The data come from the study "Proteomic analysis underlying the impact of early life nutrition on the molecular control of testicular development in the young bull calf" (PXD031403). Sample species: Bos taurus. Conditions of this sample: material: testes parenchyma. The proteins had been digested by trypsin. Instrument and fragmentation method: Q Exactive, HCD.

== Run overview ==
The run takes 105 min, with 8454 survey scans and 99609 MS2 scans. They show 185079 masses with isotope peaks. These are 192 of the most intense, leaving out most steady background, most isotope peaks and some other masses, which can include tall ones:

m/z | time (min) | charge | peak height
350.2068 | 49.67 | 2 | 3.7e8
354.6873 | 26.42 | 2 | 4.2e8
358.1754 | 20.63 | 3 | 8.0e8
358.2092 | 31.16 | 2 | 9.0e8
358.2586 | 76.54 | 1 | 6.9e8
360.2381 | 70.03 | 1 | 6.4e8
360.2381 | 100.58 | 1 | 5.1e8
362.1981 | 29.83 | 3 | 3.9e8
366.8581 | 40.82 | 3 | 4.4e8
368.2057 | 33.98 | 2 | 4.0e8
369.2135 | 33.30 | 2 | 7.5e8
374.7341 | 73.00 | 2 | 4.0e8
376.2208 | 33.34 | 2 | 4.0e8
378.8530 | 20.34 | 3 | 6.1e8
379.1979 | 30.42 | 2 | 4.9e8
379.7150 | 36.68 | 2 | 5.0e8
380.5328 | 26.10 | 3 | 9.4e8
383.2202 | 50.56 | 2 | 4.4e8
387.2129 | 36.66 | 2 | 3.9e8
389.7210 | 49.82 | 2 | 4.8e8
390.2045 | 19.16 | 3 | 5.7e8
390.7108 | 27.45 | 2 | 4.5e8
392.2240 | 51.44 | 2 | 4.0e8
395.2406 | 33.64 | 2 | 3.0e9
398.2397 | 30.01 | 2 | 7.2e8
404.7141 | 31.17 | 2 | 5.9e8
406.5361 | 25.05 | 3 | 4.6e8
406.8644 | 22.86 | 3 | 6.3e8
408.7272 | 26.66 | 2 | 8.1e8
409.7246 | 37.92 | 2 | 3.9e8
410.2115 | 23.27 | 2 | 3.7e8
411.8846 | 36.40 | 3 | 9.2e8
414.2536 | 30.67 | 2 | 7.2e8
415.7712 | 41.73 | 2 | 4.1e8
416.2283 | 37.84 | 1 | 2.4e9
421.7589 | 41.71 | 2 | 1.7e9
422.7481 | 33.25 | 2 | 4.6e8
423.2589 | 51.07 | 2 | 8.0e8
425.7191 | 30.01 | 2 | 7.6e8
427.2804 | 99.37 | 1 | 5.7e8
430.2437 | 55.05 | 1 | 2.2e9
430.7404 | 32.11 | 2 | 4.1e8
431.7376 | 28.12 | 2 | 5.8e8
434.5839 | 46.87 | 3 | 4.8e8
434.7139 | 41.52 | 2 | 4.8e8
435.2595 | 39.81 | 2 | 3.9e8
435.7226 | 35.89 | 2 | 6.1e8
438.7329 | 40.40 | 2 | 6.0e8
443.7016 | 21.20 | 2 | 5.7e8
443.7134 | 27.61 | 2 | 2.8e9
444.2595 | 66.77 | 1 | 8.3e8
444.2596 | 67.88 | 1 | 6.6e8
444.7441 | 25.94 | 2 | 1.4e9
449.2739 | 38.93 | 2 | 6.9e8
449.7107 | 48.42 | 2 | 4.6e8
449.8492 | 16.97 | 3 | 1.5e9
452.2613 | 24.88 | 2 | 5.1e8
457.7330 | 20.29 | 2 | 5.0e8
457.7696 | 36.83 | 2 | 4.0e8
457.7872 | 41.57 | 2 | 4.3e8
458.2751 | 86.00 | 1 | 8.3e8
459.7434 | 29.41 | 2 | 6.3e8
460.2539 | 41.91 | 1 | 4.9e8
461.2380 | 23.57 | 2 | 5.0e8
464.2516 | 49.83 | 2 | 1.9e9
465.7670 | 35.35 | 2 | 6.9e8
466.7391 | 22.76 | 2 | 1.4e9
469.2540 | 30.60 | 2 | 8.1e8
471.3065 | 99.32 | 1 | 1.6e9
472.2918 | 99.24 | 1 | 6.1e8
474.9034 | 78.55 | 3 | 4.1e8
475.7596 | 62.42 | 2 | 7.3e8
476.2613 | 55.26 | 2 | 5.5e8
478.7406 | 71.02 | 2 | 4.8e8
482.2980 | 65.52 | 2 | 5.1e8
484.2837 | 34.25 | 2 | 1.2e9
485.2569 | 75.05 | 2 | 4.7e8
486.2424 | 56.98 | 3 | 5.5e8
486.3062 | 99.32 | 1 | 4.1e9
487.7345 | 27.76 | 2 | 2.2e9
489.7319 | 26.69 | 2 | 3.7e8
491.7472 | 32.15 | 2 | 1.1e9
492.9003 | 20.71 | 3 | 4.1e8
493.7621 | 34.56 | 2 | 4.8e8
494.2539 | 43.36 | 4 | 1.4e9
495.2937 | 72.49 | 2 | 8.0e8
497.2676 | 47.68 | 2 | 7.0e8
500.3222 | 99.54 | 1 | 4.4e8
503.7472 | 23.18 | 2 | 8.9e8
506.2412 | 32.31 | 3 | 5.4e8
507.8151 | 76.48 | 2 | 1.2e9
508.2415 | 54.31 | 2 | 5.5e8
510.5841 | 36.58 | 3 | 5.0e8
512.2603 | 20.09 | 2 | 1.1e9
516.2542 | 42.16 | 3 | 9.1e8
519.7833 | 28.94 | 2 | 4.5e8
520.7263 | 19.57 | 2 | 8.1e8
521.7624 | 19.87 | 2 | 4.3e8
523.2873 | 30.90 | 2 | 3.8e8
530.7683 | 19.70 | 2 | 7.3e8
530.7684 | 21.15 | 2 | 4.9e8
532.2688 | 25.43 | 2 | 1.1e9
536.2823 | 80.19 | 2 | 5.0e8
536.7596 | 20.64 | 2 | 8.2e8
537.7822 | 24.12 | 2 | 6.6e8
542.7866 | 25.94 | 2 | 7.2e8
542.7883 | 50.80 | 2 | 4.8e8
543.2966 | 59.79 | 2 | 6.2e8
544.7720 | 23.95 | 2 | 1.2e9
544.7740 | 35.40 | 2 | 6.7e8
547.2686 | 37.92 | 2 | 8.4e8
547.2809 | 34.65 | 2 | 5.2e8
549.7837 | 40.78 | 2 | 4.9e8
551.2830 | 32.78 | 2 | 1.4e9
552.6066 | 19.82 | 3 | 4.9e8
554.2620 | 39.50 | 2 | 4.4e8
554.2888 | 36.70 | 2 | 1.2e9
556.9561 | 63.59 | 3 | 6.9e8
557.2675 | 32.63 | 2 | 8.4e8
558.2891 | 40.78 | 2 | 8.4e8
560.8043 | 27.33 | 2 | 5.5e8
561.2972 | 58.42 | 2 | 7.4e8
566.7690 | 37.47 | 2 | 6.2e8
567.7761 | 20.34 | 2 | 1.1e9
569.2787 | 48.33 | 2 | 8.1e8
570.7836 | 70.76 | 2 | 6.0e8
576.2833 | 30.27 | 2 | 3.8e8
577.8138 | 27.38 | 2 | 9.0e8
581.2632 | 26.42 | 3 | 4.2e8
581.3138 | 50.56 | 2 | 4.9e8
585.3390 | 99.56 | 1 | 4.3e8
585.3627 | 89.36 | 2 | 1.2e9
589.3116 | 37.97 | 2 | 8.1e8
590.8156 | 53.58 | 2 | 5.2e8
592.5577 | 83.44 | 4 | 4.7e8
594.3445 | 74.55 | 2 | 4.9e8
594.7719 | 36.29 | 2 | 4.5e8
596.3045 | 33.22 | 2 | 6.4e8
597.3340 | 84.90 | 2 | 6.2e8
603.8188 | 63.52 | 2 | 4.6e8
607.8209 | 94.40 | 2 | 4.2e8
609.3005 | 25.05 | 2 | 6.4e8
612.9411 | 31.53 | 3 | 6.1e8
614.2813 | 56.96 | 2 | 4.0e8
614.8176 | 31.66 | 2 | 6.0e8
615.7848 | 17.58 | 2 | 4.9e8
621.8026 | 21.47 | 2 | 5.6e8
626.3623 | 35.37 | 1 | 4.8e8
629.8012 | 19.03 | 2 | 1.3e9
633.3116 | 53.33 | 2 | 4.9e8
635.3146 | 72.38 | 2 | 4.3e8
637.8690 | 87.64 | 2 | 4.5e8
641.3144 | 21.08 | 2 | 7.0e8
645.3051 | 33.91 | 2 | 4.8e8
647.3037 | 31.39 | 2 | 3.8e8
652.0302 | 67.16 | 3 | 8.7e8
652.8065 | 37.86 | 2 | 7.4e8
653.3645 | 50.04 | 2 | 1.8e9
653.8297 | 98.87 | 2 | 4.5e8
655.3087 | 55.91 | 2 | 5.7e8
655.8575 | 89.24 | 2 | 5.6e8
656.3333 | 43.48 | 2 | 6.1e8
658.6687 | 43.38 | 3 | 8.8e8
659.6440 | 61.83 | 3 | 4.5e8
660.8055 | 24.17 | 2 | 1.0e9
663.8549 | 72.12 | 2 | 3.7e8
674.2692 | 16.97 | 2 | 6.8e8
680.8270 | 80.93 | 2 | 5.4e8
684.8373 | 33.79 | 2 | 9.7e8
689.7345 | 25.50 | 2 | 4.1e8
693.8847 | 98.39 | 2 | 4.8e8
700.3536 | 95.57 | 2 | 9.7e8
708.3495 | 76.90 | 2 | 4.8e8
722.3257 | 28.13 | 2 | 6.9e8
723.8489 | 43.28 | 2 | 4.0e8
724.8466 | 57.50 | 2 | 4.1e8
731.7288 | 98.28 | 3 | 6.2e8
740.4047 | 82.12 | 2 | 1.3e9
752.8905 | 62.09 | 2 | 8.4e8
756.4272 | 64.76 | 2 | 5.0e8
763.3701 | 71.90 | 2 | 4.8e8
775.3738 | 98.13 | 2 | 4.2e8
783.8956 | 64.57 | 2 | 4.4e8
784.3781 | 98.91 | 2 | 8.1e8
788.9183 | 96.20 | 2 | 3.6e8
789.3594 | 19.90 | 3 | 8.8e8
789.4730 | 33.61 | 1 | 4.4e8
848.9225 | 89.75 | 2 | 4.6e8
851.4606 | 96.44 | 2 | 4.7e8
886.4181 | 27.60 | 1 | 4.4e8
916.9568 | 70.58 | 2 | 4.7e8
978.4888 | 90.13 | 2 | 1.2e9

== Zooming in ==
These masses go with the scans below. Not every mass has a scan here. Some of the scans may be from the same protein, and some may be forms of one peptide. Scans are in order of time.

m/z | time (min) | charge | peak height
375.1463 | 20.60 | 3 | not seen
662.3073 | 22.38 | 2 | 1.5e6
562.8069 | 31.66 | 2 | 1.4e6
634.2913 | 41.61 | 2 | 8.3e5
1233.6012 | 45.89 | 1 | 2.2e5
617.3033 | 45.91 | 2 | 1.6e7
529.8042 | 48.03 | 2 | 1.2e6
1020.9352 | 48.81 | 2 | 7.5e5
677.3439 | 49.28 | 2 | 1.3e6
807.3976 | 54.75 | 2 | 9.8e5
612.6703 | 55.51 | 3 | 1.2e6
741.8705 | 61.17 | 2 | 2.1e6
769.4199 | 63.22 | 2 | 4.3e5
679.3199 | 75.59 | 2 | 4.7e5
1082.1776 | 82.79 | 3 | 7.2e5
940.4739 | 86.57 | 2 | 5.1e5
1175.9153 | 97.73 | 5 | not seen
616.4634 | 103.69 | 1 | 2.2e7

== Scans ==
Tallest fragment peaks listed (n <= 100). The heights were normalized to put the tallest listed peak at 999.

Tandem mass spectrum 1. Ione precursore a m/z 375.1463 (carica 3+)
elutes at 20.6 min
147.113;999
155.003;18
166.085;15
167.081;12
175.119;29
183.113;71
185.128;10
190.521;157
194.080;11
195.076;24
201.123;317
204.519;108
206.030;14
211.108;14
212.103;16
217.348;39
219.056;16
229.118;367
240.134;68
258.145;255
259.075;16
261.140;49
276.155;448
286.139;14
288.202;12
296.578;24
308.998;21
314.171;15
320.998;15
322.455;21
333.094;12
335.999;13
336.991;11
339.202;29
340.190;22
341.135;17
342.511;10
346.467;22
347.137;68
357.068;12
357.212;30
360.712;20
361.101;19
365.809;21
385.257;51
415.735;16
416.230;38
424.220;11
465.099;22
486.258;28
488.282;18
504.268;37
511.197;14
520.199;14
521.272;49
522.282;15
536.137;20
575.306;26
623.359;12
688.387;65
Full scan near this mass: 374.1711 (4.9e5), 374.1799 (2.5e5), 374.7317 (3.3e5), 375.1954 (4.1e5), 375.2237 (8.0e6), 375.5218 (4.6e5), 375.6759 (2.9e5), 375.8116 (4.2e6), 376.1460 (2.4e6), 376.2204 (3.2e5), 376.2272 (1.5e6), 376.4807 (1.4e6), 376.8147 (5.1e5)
Annotated peaks: no assignments
Peptide call: no reliable match

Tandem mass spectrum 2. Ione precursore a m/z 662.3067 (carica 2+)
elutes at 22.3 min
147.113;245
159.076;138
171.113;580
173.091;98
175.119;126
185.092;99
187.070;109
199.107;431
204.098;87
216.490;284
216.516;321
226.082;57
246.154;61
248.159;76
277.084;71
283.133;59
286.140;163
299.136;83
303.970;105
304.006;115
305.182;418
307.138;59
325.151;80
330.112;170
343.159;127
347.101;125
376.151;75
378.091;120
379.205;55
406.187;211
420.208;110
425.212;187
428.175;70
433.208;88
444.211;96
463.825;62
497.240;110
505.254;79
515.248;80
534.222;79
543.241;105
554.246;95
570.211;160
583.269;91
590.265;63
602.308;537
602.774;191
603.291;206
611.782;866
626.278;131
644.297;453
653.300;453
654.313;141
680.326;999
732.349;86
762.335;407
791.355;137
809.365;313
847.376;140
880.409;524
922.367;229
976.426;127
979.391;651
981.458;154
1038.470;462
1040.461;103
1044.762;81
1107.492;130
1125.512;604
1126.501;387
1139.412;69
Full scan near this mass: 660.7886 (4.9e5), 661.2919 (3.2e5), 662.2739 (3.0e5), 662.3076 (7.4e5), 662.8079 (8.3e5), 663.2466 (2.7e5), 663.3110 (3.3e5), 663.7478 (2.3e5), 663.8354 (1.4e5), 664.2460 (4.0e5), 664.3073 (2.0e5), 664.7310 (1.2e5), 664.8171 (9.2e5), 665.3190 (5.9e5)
Annotated peaks:
147.113 → y1 +K
248.159 → y2 +T
305.182 → y3 +G
420.208 → y4 +D
583.269 → y5 +Y
680.326 → y6 +P
809.365 → y7 +E
880.409 → y8 +A
981.458 → y9 +T
1038.470 → y10 +G
1125.512 → y11 +S
611.782 → y12 2+ +P
199.107 → b2 +TP
286.140 → b3 +S
343.159 → b4 +G
444.211 → b5 +T
515.248 → b6 +A
644.297 → b7 +E
791.355 → y7-H2O
1107.492 → y11-H2O
554.246 → y11-H2O 2+
602.774 → y12-H2O 2+
325.151 → b4-H2O
497.240 → b6-H2O
626.278 → b7-H2O
171.113 → a2
653.300 → precursor-H2O 2+
159.076 → internal-GT
173.091 → internal-TA
185.092 → internal-PS
376.151 → internal-PYD
534.222 → internal-PYDGT
543.241 → internal-PSGTAE
Peptide call: TPSGTAEPYDGTK, 0.99

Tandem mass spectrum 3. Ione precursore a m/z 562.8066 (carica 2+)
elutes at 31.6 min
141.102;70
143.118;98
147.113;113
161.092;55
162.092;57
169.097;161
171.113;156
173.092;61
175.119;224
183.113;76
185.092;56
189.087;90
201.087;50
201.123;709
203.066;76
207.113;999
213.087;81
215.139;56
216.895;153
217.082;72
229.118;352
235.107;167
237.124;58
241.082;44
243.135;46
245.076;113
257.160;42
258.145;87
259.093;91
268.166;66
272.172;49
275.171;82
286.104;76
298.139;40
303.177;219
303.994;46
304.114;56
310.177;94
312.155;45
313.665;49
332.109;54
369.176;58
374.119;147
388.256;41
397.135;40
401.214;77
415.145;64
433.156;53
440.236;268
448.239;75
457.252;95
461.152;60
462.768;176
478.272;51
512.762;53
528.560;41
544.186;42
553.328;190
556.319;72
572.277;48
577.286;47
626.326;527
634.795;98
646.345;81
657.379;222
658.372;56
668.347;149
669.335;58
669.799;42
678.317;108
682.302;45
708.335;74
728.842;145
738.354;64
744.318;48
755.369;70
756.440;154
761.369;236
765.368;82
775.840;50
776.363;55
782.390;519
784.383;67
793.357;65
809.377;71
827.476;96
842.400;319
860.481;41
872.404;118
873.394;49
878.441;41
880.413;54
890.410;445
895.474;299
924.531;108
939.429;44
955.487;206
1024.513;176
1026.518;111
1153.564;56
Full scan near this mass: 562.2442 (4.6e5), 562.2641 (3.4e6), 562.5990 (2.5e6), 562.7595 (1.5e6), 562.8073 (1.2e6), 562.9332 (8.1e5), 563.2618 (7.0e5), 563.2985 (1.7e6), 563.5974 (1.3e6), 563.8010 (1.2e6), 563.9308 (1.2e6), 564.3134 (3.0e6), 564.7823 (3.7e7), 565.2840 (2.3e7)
Annotated peaks:
175.119 → y1 +R
272.172 → y2 +P
457.252 → y4 +AN
556.319 → y5 +V
657.379 → y6 +T
756.440 → y7 +V
827.476 → y8 +A
924.531 → y9 +P
462.768 → y9 2+
201.087 → b2 +AE
298.139 → b3 +P
369.176 → b4 +A
173.092 → a2
Peptide call: AEPAVTVANPR, 0.90
Probably mixed in: VETSDEEINDLHQR, 3+, precursor 562.26. Ions: b2 229.118, y2 303.177, y3 440.236, y5 668.347, y6 782.390, y7 895.474, y8 1024.513, y9 1153.564

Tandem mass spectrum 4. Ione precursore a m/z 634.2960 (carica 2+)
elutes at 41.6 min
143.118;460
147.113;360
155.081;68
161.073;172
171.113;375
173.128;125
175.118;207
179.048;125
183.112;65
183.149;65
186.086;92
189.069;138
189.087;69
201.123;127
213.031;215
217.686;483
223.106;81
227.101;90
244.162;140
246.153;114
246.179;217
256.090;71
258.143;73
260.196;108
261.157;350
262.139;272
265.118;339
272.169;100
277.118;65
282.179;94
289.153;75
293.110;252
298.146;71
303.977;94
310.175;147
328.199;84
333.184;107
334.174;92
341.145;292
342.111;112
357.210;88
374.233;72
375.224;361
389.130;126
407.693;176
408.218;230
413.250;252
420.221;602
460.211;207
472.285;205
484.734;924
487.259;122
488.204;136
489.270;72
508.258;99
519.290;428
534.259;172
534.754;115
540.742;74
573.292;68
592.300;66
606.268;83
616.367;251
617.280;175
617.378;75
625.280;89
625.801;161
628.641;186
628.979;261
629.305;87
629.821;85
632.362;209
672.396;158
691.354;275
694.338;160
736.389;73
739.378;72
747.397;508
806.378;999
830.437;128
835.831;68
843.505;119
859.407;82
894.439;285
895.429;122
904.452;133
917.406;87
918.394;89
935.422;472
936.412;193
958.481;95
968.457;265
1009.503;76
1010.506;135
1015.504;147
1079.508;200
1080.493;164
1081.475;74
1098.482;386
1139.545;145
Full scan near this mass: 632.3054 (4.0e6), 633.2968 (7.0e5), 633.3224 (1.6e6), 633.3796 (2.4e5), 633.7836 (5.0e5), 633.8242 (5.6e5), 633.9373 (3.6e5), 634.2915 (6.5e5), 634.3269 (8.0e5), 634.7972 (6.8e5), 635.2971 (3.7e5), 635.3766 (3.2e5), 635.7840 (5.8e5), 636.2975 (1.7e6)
Annotated peaks:
175.118 → y1 +R
246.153 → y2 +A
333.184 → y3 +S
420.221 → y4 +S
519.290 → y5 +V
632.362 → y6 +L
747.397 → y7 +D
894.439 → y8 +M[Oxidation]
1079.508 → y11 +GGA
189.069 → b2 +GM
830.437 → y8-CH4SO
161.073 → a2
625.280 → precursor-H2O 2+
Peptide call: GMGGAM[Oxidation]DLVSSAR, 0.90

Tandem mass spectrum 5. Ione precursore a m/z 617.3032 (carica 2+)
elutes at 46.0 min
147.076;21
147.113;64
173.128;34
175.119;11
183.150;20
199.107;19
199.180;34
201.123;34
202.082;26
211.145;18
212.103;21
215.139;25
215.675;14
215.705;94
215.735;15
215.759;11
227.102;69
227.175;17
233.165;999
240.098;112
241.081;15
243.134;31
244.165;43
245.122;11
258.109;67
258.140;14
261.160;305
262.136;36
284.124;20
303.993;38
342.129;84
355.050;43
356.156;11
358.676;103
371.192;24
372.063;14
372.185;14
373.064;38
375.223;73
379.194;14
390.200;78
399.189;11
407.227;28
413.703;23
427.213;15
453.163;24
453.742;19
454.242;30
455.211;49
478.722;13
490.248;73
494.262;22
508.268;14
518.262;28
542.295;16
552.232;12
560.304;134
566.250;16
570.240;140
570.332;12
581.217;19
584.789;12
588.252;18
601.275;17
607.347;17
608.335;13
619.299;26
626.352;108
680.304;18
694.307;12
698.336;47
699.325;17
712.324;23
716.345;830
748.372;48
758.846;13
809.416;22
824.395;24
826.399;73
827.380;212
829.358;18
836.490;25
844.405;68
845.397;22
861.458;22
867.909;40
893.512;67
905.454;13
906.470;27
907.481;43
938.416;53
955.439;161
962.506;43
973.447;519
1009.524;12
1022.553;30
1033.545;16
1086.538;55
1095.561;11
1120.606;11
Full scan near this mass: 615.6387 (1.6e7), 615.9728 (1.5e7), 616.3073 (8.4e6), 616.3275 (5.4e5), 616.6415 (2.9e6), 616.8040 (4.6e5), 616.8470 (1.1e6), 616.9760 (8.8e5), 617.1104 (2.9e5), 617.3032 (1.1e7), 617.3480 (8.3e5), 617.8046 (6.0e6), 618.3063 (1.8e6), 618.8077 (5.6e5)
Annotated peaks:
147.113 → y1 +K
262.136 → y2 +D
375.223 → y3 +L
490.248 → y4 +D
619.299 → y5 +E
716.345 → y6 +P
358.676 → y6 2+
844.405 → y7 +Q
973.447 → y8 +E
1086.538 → y9 +I
261.160 → b2 +FI
390.200 → b3 +E
518.262 → b4 +Q
601.275 → y5-H2O
698.336 → y6-H2O
699.325 → y6-NH3
826.399 → y7-H2O
827.380 → y7-NH3
413.703 → y7-H2O 2+
955.439 → b8-NH3
233.165 → a2
199.107 → internal-PE-CO
215.139 → internal-IE-CO
227.102 → internal-PE
240.098 → internal-EQ-H2O
243.134 → internal-IE
258.109 → internal-EQ
342.129 → internal-PED
371.192 → internal-IEQ
455.211 → internal-PEDL
570.240 → internal-PEDLD
Peptide call: FIEQPEDLDK, 0.99
Probably mixed in: IPEGPIPPSTPK, 2+, precursor 616.85. Ions: b2 211.145, y2 244.165, b5 494.262, b6 607.347, y6 626.352, y8 836.490, y9 893.512, y10 1022.553

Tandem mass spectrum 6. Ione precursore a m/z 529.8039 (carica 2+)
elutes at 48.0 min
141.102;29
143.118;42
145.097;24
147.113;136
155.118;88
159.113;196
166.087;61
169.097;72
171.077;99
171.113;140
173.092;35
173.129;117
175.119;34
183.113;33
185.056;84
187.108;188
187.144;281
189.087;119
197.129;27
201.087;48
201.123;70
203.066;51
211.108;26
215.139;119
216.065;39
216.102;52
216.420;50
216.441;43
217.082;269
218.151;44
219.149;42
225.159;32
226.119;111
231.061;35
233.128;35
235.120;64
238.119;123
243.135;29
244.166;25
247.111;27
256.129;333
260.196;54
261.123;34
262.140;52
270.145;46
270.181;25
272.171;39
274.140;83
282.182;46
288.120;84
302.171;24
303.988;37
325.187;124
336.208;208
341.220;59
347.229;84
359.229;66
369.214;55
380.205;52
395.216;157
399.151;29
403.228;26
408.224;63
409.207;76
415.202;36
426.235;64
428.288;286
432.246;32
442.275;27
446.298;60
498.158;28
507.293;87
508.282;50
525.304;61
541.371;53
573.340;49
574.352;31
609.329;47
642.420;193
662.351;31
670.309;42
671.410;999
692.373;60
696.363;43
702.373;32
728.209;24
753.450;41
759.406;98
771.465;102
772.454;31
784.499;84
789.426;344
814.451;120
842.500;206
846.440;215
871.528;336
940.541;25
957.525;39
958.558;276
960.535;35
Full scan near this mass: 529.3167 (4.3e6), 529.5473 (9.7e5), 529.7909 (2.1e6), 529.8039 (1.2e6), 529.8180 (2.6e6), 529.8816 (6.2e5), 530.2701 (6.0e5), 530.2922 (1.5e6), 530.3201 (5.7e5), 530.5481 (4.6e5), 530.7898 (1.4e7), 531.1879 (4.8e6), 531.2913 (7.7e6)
Annotated peaks:
175.119 → y1 +R
442.275 → y4 +PAV
692.373 → y6 +YS
789.426 → y7 +P
395.216 → y7 2+
171.113 → b2 +VA
270.181 → b3 +V
143.118 → a2
Peptide call: VAVPYSPAVR, 0.90

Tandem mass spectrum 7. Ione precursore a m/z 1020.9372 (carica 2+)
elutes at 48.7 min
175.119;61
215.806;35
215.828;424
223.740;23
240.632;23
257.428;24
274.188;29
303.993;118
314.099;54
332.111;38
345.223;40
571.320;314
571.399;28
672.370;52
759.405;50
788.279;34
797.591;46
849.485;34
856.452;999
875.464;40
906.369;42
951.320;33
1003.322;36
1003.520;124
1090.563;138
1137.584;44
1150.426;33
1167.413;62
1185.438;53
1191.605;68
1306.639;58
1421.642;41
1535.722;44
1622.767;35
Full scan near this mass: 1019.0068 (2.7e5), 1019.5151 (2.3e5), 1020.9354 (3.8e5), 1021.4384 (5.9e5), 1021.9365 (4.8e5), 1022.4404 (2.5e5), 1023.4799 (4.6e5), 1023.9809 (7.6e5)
Annotated peaks:
175.119 → y1 +R
274.188 → y2 +V
345.223 → y3 +A
571.320 → y5 +PE
672.370 → y6 +T
759.405 → y7 +S
856.452 → y8 +P
1003.520 → y9 +F
1090.563 → y10 +S
1191.605 → y11 +T
1306.639 → y12 +D
1421.642 → y13 +D
1535.722 → y14 +N
332.111 → b3 +DSE
951.320 → b9
1185.438 → b11 +SF
314.099 → b3-H2O
1167.413 → b11-H2O
Peptide call: DSESSNDDTSFPSTPEAVR, 0.99

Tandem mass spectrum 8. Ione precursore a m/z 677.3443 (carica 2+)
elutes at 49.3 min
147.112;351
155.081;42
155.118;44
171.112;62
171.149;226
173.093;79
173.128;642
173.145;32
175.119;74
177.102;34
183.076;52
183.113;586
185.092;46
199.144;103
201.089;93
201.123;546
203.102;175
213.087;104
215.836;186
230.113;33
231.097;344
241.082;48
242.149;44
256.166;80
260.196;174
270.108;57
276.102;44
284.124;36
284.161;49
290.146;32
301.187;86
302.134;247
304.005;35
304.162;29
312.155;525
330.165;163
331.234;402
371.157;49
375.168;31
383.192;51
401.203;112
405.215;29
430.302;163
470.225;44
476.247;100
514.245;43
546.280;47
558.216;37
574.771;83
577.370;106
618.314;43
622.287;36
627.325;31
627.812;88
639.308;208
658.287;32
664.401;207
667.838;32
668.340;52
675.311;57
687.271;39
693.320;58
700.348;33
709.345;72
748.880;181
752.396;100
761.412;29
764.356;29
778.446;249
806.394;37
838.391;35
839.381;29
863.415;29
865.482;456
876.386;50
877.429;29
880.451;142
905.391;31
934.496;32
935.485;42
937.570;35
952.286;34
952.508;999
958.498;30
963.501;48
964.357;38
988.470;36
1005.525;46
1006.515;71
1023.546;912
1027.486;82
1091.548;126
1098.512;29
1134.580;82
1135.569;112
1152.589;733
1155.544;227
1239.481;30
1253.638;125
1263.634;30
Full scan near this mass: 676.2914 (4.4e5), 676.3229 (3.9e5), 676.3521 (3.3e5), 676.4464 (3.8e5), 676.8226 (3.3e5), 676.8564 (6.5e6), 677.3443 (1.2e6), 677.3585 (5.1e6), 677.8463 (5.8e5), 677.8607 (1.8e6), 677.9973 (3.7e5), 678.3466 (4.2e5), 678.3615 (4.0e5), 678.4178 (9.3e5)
Annotated peaks:
175.119 → y1 +R
290.146 → y2 +D
476.247 → y4 +SV
639.308 → y5 +Y
752.396 → y6 +L
880.451 → y7 +Q
1027.486 → y8 +M[Oxidation]
514.245 → y8 2+
1098.512 → y9 +A
1155.544 → y10 +G
627.812 → y11 2+ +V
199.144 → b2 +VV
256.166 → b3 +G
622.287 → y5-NH3
863.415 → y7-NH3
1091.548 → y10-CH4SO
171.149 → a2
668.340 → precursor-H2O 2+
Peptide call: VVGAM[Oxidation]QLYSVDR, 0.90

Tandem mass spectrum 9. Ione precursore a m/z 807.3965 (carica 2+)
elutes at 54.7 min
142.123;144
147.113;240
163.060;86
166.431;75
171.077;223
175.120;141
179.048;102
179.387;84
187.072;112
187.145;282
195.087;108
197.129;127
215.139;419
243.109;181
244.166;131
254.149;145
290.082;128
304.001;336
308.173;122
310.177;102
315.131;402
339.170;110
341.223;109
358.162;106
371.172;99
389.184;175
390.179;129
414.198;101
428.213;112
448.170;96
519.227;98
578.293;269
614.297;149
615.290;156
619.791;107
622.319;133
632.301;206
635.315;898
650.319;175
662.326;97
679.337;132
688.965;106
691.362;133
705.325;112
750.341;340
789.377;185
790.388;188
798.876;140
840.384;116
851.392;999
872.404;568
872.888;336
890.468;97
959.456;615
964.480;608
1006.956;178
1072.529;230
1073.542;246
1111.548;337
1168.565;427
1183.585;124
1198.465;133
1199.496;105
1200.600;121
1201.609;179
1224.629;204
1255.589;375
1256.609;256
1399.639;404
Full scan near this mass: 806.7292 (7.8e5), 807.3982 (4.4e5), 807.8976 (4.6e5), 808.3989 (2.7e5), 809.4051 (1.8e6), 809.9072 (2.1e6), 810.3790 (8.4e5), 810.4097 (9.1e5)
Annotated peaks:
147.113 → y1 +K
310.177 → y2 +Y
578.293 → y5 +PGN
635.315 → y6 +G
750.341 → y7 +D
851.392 → y8 +T
964.480 → y9 +I
1111.548 → y10 +F
1168.565 → y11 +G
1255.589 → y12 +S
1399.639 → y14 +GS
215.139 → b2 +LT
650.319 → b7
619.791 → y12-NH3 2+
197.129 → b2-H2O
254.149 → b3-H2O
428.213 → b5-H2O
632.301 → b7-H2O
187.145 → a2
244.166 → a3
622.319 → a7
798.876 → precursor-NH3 2+
Peptide call: LTGSSGFITDGPGNYK, 0.99

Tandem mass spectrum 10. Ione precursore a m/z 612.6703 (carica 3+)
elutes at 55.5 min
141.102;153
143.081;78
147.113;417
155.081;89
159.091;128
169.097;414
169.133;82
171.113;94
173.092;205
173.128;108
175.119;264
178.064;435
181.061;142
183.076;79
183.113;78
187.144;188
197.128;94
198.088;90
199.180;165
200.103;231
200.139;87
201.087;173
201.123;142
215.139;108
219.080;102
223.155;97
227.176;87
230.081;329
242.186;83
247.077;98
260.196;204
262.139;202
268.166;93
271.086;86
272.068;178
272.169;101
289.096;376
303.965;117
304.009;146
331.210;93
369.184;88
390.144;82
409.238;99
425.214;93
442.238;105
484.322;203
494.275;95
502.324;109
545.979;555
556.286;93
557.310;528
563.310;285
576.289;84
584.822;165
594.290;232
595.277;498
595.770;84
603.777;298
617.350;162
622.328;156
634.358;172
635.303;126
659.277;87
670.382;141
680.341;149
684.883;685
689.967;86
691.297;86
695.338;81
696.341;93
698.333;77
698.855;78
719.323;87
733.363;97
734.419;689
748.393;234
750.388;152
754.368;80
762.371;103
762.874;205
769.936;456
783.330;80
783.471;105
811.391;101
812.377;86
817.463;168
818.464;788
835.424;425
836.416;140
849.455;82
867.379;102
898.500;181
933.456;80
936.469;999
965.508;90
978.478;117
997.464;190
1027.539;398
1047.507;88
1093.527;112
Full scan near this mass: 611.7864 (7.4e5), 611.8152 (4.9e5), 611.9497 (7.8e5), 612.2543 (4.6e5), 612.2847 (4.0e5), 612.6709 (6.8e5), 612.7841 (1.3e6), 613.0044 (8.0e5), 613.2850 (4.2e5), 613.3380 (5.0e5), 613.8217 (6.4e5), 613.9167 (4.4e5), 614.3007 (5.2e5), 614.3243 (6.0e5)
Compared with scan 3, this peptide measures about 711.39 Da heavier. The peaks in common include scan 3's b2 and y1. Shifted by that mass, divided by the ion's charge: that scan's y9 2+ to 818.464 (y15 2+ here).
Annotated peaks:
175.119 → y1 +R
584.822 → y10 2+
634.358 → y11 2+ +V
684.883 → y12 2+ +T
734.419 → y13 2+ +V
769.936 → y14 2+ +A
818.464 → y15 2+ +P
545.979 → y15 3+
201.087 → b2 +AE
183.076 → b2-H2O
835.424 → b9-H2O
836.416 → b9-NH3
173.092 → a2
268.166 → internal-PAV
Peptide call: AEPAVTVANPRDEIVVR, 0.90

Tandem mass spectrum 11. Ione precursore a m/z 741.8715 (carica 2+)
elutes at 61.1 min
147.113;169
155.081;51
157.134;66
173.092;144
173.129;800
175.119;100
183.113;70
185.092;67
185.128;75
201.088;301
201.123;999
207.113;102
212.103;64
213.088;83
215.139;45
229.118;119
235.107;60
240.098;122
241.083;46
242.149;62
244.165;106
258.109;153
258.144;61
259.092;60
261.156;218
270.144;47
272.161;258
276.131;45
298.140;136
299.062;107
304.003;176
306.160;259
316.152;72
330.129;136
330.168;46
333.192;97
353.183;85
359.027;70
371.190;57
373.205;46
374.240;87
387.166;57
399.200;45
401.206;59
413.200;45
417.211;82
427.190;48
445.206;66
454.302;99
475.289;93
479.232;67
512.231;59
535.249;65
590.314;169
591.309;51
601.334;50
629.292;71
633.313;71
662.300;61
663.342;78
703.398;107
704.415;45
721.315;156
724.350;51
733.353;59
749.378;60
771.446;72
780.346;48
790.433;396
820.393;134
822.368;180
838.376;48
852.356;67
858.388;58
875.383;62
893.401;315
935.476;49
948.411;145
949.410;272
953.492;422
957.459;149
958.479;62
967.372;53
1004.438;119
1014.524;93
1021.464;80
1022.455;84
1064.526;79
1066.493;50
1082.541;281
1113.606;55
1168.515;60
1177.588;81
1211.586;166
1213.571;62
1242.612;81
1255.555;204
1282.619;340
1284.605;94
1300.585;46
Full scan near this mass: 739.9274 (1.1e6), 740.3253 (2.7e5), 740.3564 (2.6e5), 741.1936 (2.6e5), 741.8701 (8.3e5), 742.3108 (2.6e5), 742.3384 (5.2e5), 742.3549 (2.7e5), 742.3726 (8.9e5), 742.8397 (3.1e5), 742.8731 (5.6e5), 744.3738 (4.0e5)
Annotated peaks:
147.113 → y1 +K
261.156 → y2 +N
374.240 → y3 +I
475.289 → y4 +T
590.314 → y5 +D
703.398 → y6 +L
790.433 → y7 +S
953.492 → y8 +Y
1082.541 → y9 +E
1211.586 → y10 +E
1282.619 → y11 +A
201.123 → b2 +SL
272.161 → b3 +A
401.206 → b4 +E
780.346 → b7 +EYS
935.476 → y8-H2O
1064.526 → y9-H2O
183.113 → b2-H2O
512.231 → b5-H2O
173.129 → a2
244.165 → a3
373.205 → a4
733.353 → precursor-NH3 2+
157.134 → internal-LA-CO
173.092 → internal-AE-CO
185.128 → internal-LA
201.088 → internal-AE
215.139 → internal-TI
229.118 → internal-LD
241.083 → internal-EE-H2O
259.092 → internal-EE
298.140 → internal-SLD-H2O
316.152 → internal-SLD
330.129 → internal-AEE
330.168 → internal-LDT
Peptide call: SLAEEYSLDTINK, 0.99

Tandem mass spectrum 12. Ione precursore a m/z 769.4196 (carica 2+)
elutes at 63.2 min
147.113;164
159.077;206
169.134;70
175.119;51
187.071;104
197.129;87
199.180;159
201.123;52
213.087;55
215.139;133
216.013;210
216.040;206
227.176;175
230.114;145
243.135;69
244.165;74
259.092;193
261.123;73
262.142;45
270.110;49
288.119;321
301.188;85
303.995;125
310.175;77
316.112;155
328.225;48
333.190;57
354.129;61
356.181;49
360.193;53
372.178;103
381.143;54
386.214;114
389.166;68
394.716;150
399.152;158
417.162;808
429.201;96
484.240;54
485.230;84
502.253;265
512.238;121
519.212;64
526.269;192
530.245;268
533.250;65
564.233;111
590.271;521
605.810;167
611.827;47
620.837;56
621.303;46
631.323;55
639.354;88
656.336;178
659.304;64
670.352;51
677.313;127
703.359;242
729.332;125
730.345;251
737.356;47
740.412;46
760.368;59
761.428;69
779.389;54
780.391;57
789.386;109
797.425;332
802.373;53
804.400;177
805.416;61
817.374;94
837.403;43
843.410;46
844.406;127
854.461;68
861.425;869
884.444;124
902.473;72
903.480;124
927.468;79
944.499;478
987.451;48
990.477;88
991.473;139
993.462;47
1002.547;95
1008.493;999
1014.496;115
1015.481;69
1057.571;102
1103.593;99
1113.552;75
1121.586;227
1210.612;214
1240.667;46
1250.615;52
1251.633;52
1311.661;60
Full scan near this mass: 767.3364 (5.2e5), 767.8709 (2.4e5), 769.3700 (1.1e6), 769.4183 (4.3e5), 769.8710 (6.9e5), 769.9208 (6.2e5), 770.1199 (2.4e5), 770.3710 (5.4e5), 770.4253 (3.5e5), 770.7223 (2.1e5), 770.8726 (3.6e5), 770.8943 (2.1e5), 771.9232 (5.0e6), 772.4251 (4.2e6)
Annotated peaks:
147.113 → y1 +K
310.175 → y2 +Y
854.461 → y8
1014.496 → y9 +C[Carbamidomethyl]
1113.552 → y10 +V
1210.612 → y11 +P
605.810 → y11 2+
1311.661 → y12 +T
656.336 → y12 2+
227.176 → b2 +II
328.225 → b3 +T
199.180 → a2
Peptide call: IITPVC[Carbamidomethyl]SSTGIVYK, 0.90

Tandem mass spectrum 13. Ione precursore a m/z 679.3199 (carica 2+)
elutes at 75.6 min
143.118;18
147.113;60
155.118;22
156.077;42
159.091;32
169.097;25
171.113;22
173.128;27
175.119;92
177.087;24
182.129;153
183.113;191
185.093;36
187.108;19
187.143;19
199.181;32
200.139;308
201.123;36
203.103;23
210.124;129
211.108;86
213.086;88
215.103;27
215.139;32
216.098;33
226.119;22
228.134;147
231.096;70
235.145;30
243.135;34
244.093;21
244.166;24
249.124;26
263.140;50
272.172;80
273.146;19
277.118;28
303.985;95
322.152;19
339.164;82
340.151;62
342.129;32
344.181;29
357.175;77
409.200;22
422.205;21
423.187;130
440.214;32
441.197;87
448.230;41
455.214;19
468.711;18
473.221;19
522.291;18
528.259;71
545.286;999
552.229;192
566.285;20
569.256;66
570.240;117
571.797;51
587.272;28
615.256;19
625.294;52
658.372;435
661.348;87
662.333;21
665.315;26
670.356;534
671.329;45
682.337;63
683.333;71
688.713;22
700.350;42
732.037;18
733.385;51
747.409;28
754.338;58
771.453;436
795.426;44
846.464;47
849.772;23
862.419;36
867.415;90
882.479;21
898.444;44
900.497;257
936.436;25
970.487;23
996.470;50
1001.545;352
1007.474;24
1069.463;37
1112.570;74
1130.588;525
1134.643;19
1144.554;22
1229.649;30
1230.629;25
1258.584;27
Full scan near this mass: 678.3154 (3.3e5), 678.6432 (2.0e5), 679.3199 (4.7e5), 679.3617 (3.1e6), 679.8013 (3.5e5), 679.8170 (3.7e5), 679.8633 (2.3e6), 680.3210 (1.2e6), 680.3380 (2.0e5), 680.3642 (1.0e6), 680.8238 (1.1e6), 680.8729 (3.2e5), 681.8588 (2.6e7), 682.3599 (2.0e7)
Annotated peaks:
175.119 → y1 +R
625.294 → y5
754.338 → y6 +E
867.415 → y7 +L
996.470 → y8 +E
215.103 → b2 +VD
187.108 → a2
Peptide call: VDFELESFSER, 0.90

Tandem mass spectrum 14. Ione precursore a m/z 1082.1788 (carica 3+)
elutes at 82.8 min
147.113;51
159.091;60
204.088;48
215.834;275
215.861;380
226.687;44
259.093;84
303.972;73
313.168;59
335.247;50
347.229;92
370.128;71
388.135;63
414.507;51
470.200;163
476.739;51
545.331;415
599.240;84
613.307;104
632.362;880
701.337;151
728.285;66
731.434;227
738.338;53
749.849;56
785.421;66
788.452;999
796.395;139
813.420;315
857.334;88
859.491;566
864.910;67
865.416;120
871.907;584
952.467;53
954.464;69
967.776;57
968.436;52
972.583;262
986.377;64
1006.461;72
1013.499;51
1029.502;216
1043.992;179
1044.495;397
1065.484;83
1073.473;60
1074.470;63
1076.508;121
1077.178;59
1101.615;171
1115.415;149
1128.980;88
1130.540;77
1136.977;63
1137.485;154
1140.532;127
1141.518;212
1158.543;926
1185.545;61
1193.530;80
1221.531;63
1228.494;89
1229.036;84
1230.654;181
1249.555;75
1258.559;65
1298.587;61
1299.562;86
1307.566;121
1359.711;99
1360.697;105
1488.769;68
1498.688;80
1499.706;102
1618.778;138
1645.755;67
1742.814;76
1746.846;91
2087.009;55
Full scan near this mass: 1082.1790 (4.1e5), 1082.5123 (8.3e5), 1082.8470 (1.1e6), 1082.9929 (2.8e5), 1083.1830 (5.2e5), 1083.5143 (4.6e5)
Annotated peaks:
147.113 → y1 +K
347.229 → y3 +SL
545.331 → y5 +PT
632.362 → y6 +S
731.434 → y7 +V
788.452 → y8 +G
859.491 → y9 +A
972.583 → y10 +L
1101.615 → y11 +E
1230.654 → y12 +E
1359.711 → y13 +E
1488.769 → y14 +E
1746.846 → y16 +EE
2087.009 → y19 +PGW
1043.992 → y19 2+
613.307 → b5
813.420 → b7 +SI
1029.502 → b9 +SE
1158.543 → b10 +E
1498.688 → b13 +PGW
749.849 → b13 2+
1136.977 → b19 2+
1193.530 → b20 2+ +L
1229.036 → b21 2+ +A
864.910 → y16-H2O 2+
865.416 → y16-NH3 2+
796.395 → b7-NH3
1140.532 → b10-H2O
1141.518 → b10-NH3
1298.587 → b23-NH3 2+
1130.540 → a10
1076.508 → precursor-NH3 3+
259.093 → internal-EE
370.128 → internal-EEE-H2O
388.135 → internal-EEE
728.285 → internal-PGWEEE
159.091 → imm(W)
1044.495 → y19 2+ isotope
1137.485 → b19 2+ isotope
Peptide call: QRAEQSISEEPGWEEEEEELAGVSPTSLK, 0.99

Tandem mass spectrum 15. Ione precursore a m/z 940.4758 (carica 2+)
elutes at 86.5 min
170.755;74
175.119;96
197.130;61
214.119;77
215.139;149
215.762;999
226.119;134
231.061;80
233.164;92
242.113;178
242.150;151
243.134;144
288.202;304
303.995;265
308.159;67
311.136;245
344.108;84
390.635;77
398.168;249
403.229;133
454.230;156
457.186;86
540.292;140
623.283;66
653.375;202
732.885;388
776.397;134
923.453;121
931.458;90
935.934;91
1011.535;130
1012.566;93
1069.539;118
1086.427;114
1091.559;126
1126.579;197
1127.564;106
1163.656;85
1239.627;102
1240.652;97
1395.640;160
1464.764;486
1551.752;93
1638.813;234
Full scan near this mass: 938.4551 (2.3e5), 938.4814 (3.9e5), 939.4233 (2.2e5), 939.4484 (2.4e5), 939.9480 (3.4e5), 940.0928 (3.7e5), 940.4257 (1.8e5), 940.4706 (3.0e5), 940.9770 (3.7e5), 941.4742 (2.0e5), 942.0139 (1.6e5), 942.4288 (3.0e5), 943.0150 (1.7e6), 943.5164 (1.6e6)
Annotated peaks:
175.119 → y1 +R
288.202 → y2 +L
403.229 → y3 +D
540.292 → y4 +H
653.375 → y5 +L
1011.535 → y8 +MQV
1126.579 → y9 +D
1239.627 → y10 +L
1464.764 → y12 +PQ
732.885 → y12 2+
776.397 → y13 2+ +S
1638.813 → y14 +S
242.113 → b2 +[Acetyl]-AQ
311.136 → b3-H2O
398.168 → b4-H2O
623.283 → b6-H2O
214.119 → a2
931.458 → precursor-H2O 2+
226.119 → internal-PQ
242.150 → internal-QL
454.230 → internal-PQLD
Peptide call: [Acetyl]-AQSSPQLDMQVLHDLR, 0.90

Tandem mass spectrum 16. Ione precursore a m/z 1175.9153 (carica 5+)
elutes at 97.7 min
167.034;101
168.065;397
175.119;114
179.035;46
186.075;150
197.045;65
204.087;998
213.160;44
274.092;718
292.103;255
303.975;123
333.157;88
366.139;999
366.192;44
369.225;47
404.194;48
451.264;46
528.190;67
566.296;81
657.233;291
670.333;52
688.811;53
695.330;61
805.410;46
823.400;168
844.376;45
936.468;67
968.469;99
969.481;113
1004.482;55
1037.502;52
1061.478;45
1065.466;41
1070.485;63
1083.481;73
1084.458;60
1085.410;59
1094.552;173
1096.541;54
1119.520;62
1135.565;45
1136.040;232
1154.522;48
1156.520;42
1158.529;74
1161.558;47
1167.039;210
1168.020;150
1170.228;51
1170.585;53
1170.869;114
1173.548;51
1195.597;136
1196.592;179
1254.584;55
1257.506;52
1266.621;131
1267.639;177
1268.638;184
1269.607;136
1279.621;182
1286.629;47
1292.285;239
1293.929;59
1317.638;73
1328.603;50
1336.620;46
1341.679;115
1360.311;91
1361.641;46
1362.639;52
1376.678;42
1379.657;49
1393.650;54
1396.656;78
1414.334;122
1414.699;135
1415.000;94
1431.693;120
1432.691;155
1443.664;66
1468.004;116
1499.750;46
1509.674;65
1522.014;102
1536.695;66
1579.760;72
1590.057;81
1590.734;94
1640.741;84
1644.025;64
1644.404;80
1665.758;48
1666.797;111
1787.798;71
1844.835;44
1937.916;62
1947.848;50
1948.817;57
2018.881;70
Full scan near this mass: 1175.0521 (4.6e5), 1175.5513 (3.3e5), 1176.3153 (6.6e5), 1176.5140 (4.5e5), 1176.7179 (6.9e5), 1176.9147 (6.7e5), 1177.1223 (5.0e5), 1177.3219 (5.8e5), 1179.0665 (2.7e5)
Annotated peaks: no assignments
Peptide call: unidentified

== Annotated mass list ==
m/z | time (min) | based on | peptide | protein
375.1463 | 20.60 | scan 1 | not assigned | -
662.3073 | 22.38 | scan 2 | TPSGTAEPYDGTK | BSDC1
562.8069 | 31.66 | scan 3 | AEPAVTVANPR | RTN4
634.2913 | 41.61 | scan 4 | GMGGAM[Oxidation]DLVSSAR | OXCT1
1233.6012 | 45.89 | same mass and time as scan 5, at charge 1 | FIEQPEDLDK | GSTA2
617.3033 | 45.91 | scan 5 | FIEQPEDLDK | GSTA2
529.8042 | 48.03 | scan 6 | VAVPYSPAVR | CPE
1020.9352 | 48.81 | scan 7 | DSESSNDDTSFPSTPEAVR | RTN4
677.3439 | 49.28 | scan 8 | VVGAM[Oxidation]QLYSVDR | CLTC
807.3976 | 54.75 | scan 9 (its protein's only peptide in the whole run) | LTGSSGFITDGPGNYK | ATRN (rests on one peptide)
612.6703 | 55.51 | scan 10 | AEPAVTVANPRDEIVVR | RTN4
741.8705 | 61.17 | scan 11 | SLAEEYSLDTINK | NAE1
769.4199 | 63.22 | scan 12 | IITPVC[Carbamidomethyl]SSTGIVYK | ZNFX1
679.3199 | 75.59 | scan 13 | VDFELESFSER | CPE
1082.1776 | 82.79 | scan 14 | QRAEQSISEEPGWEEEEEELAGVSPTSLK | BSDC1
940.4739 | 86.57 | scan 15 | [Acetyl]-AQSSPQLDMQVLHDLR | TAB3
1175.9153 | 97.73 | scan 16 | not assigned | -
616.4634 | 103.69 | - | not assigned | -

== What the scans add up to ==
- Scans 2 and 14: 2 peptides of BSD domain-containing protein 1 (BSDC1, Q3SX22). These scans cover residues 138-150 and 240-268 of its 461 residues.
- Scans 3, 7 and 10: 3 peptides of Reticulon (RTN4, F1N405). These scans cover residues 317-333 and 446-464 of its 1230 residues.
- Scans 6 and 13: 2 peptides of Carboxypeptidase E (CPE, P04836). These scans cover residues 434-454 of its 475 residues.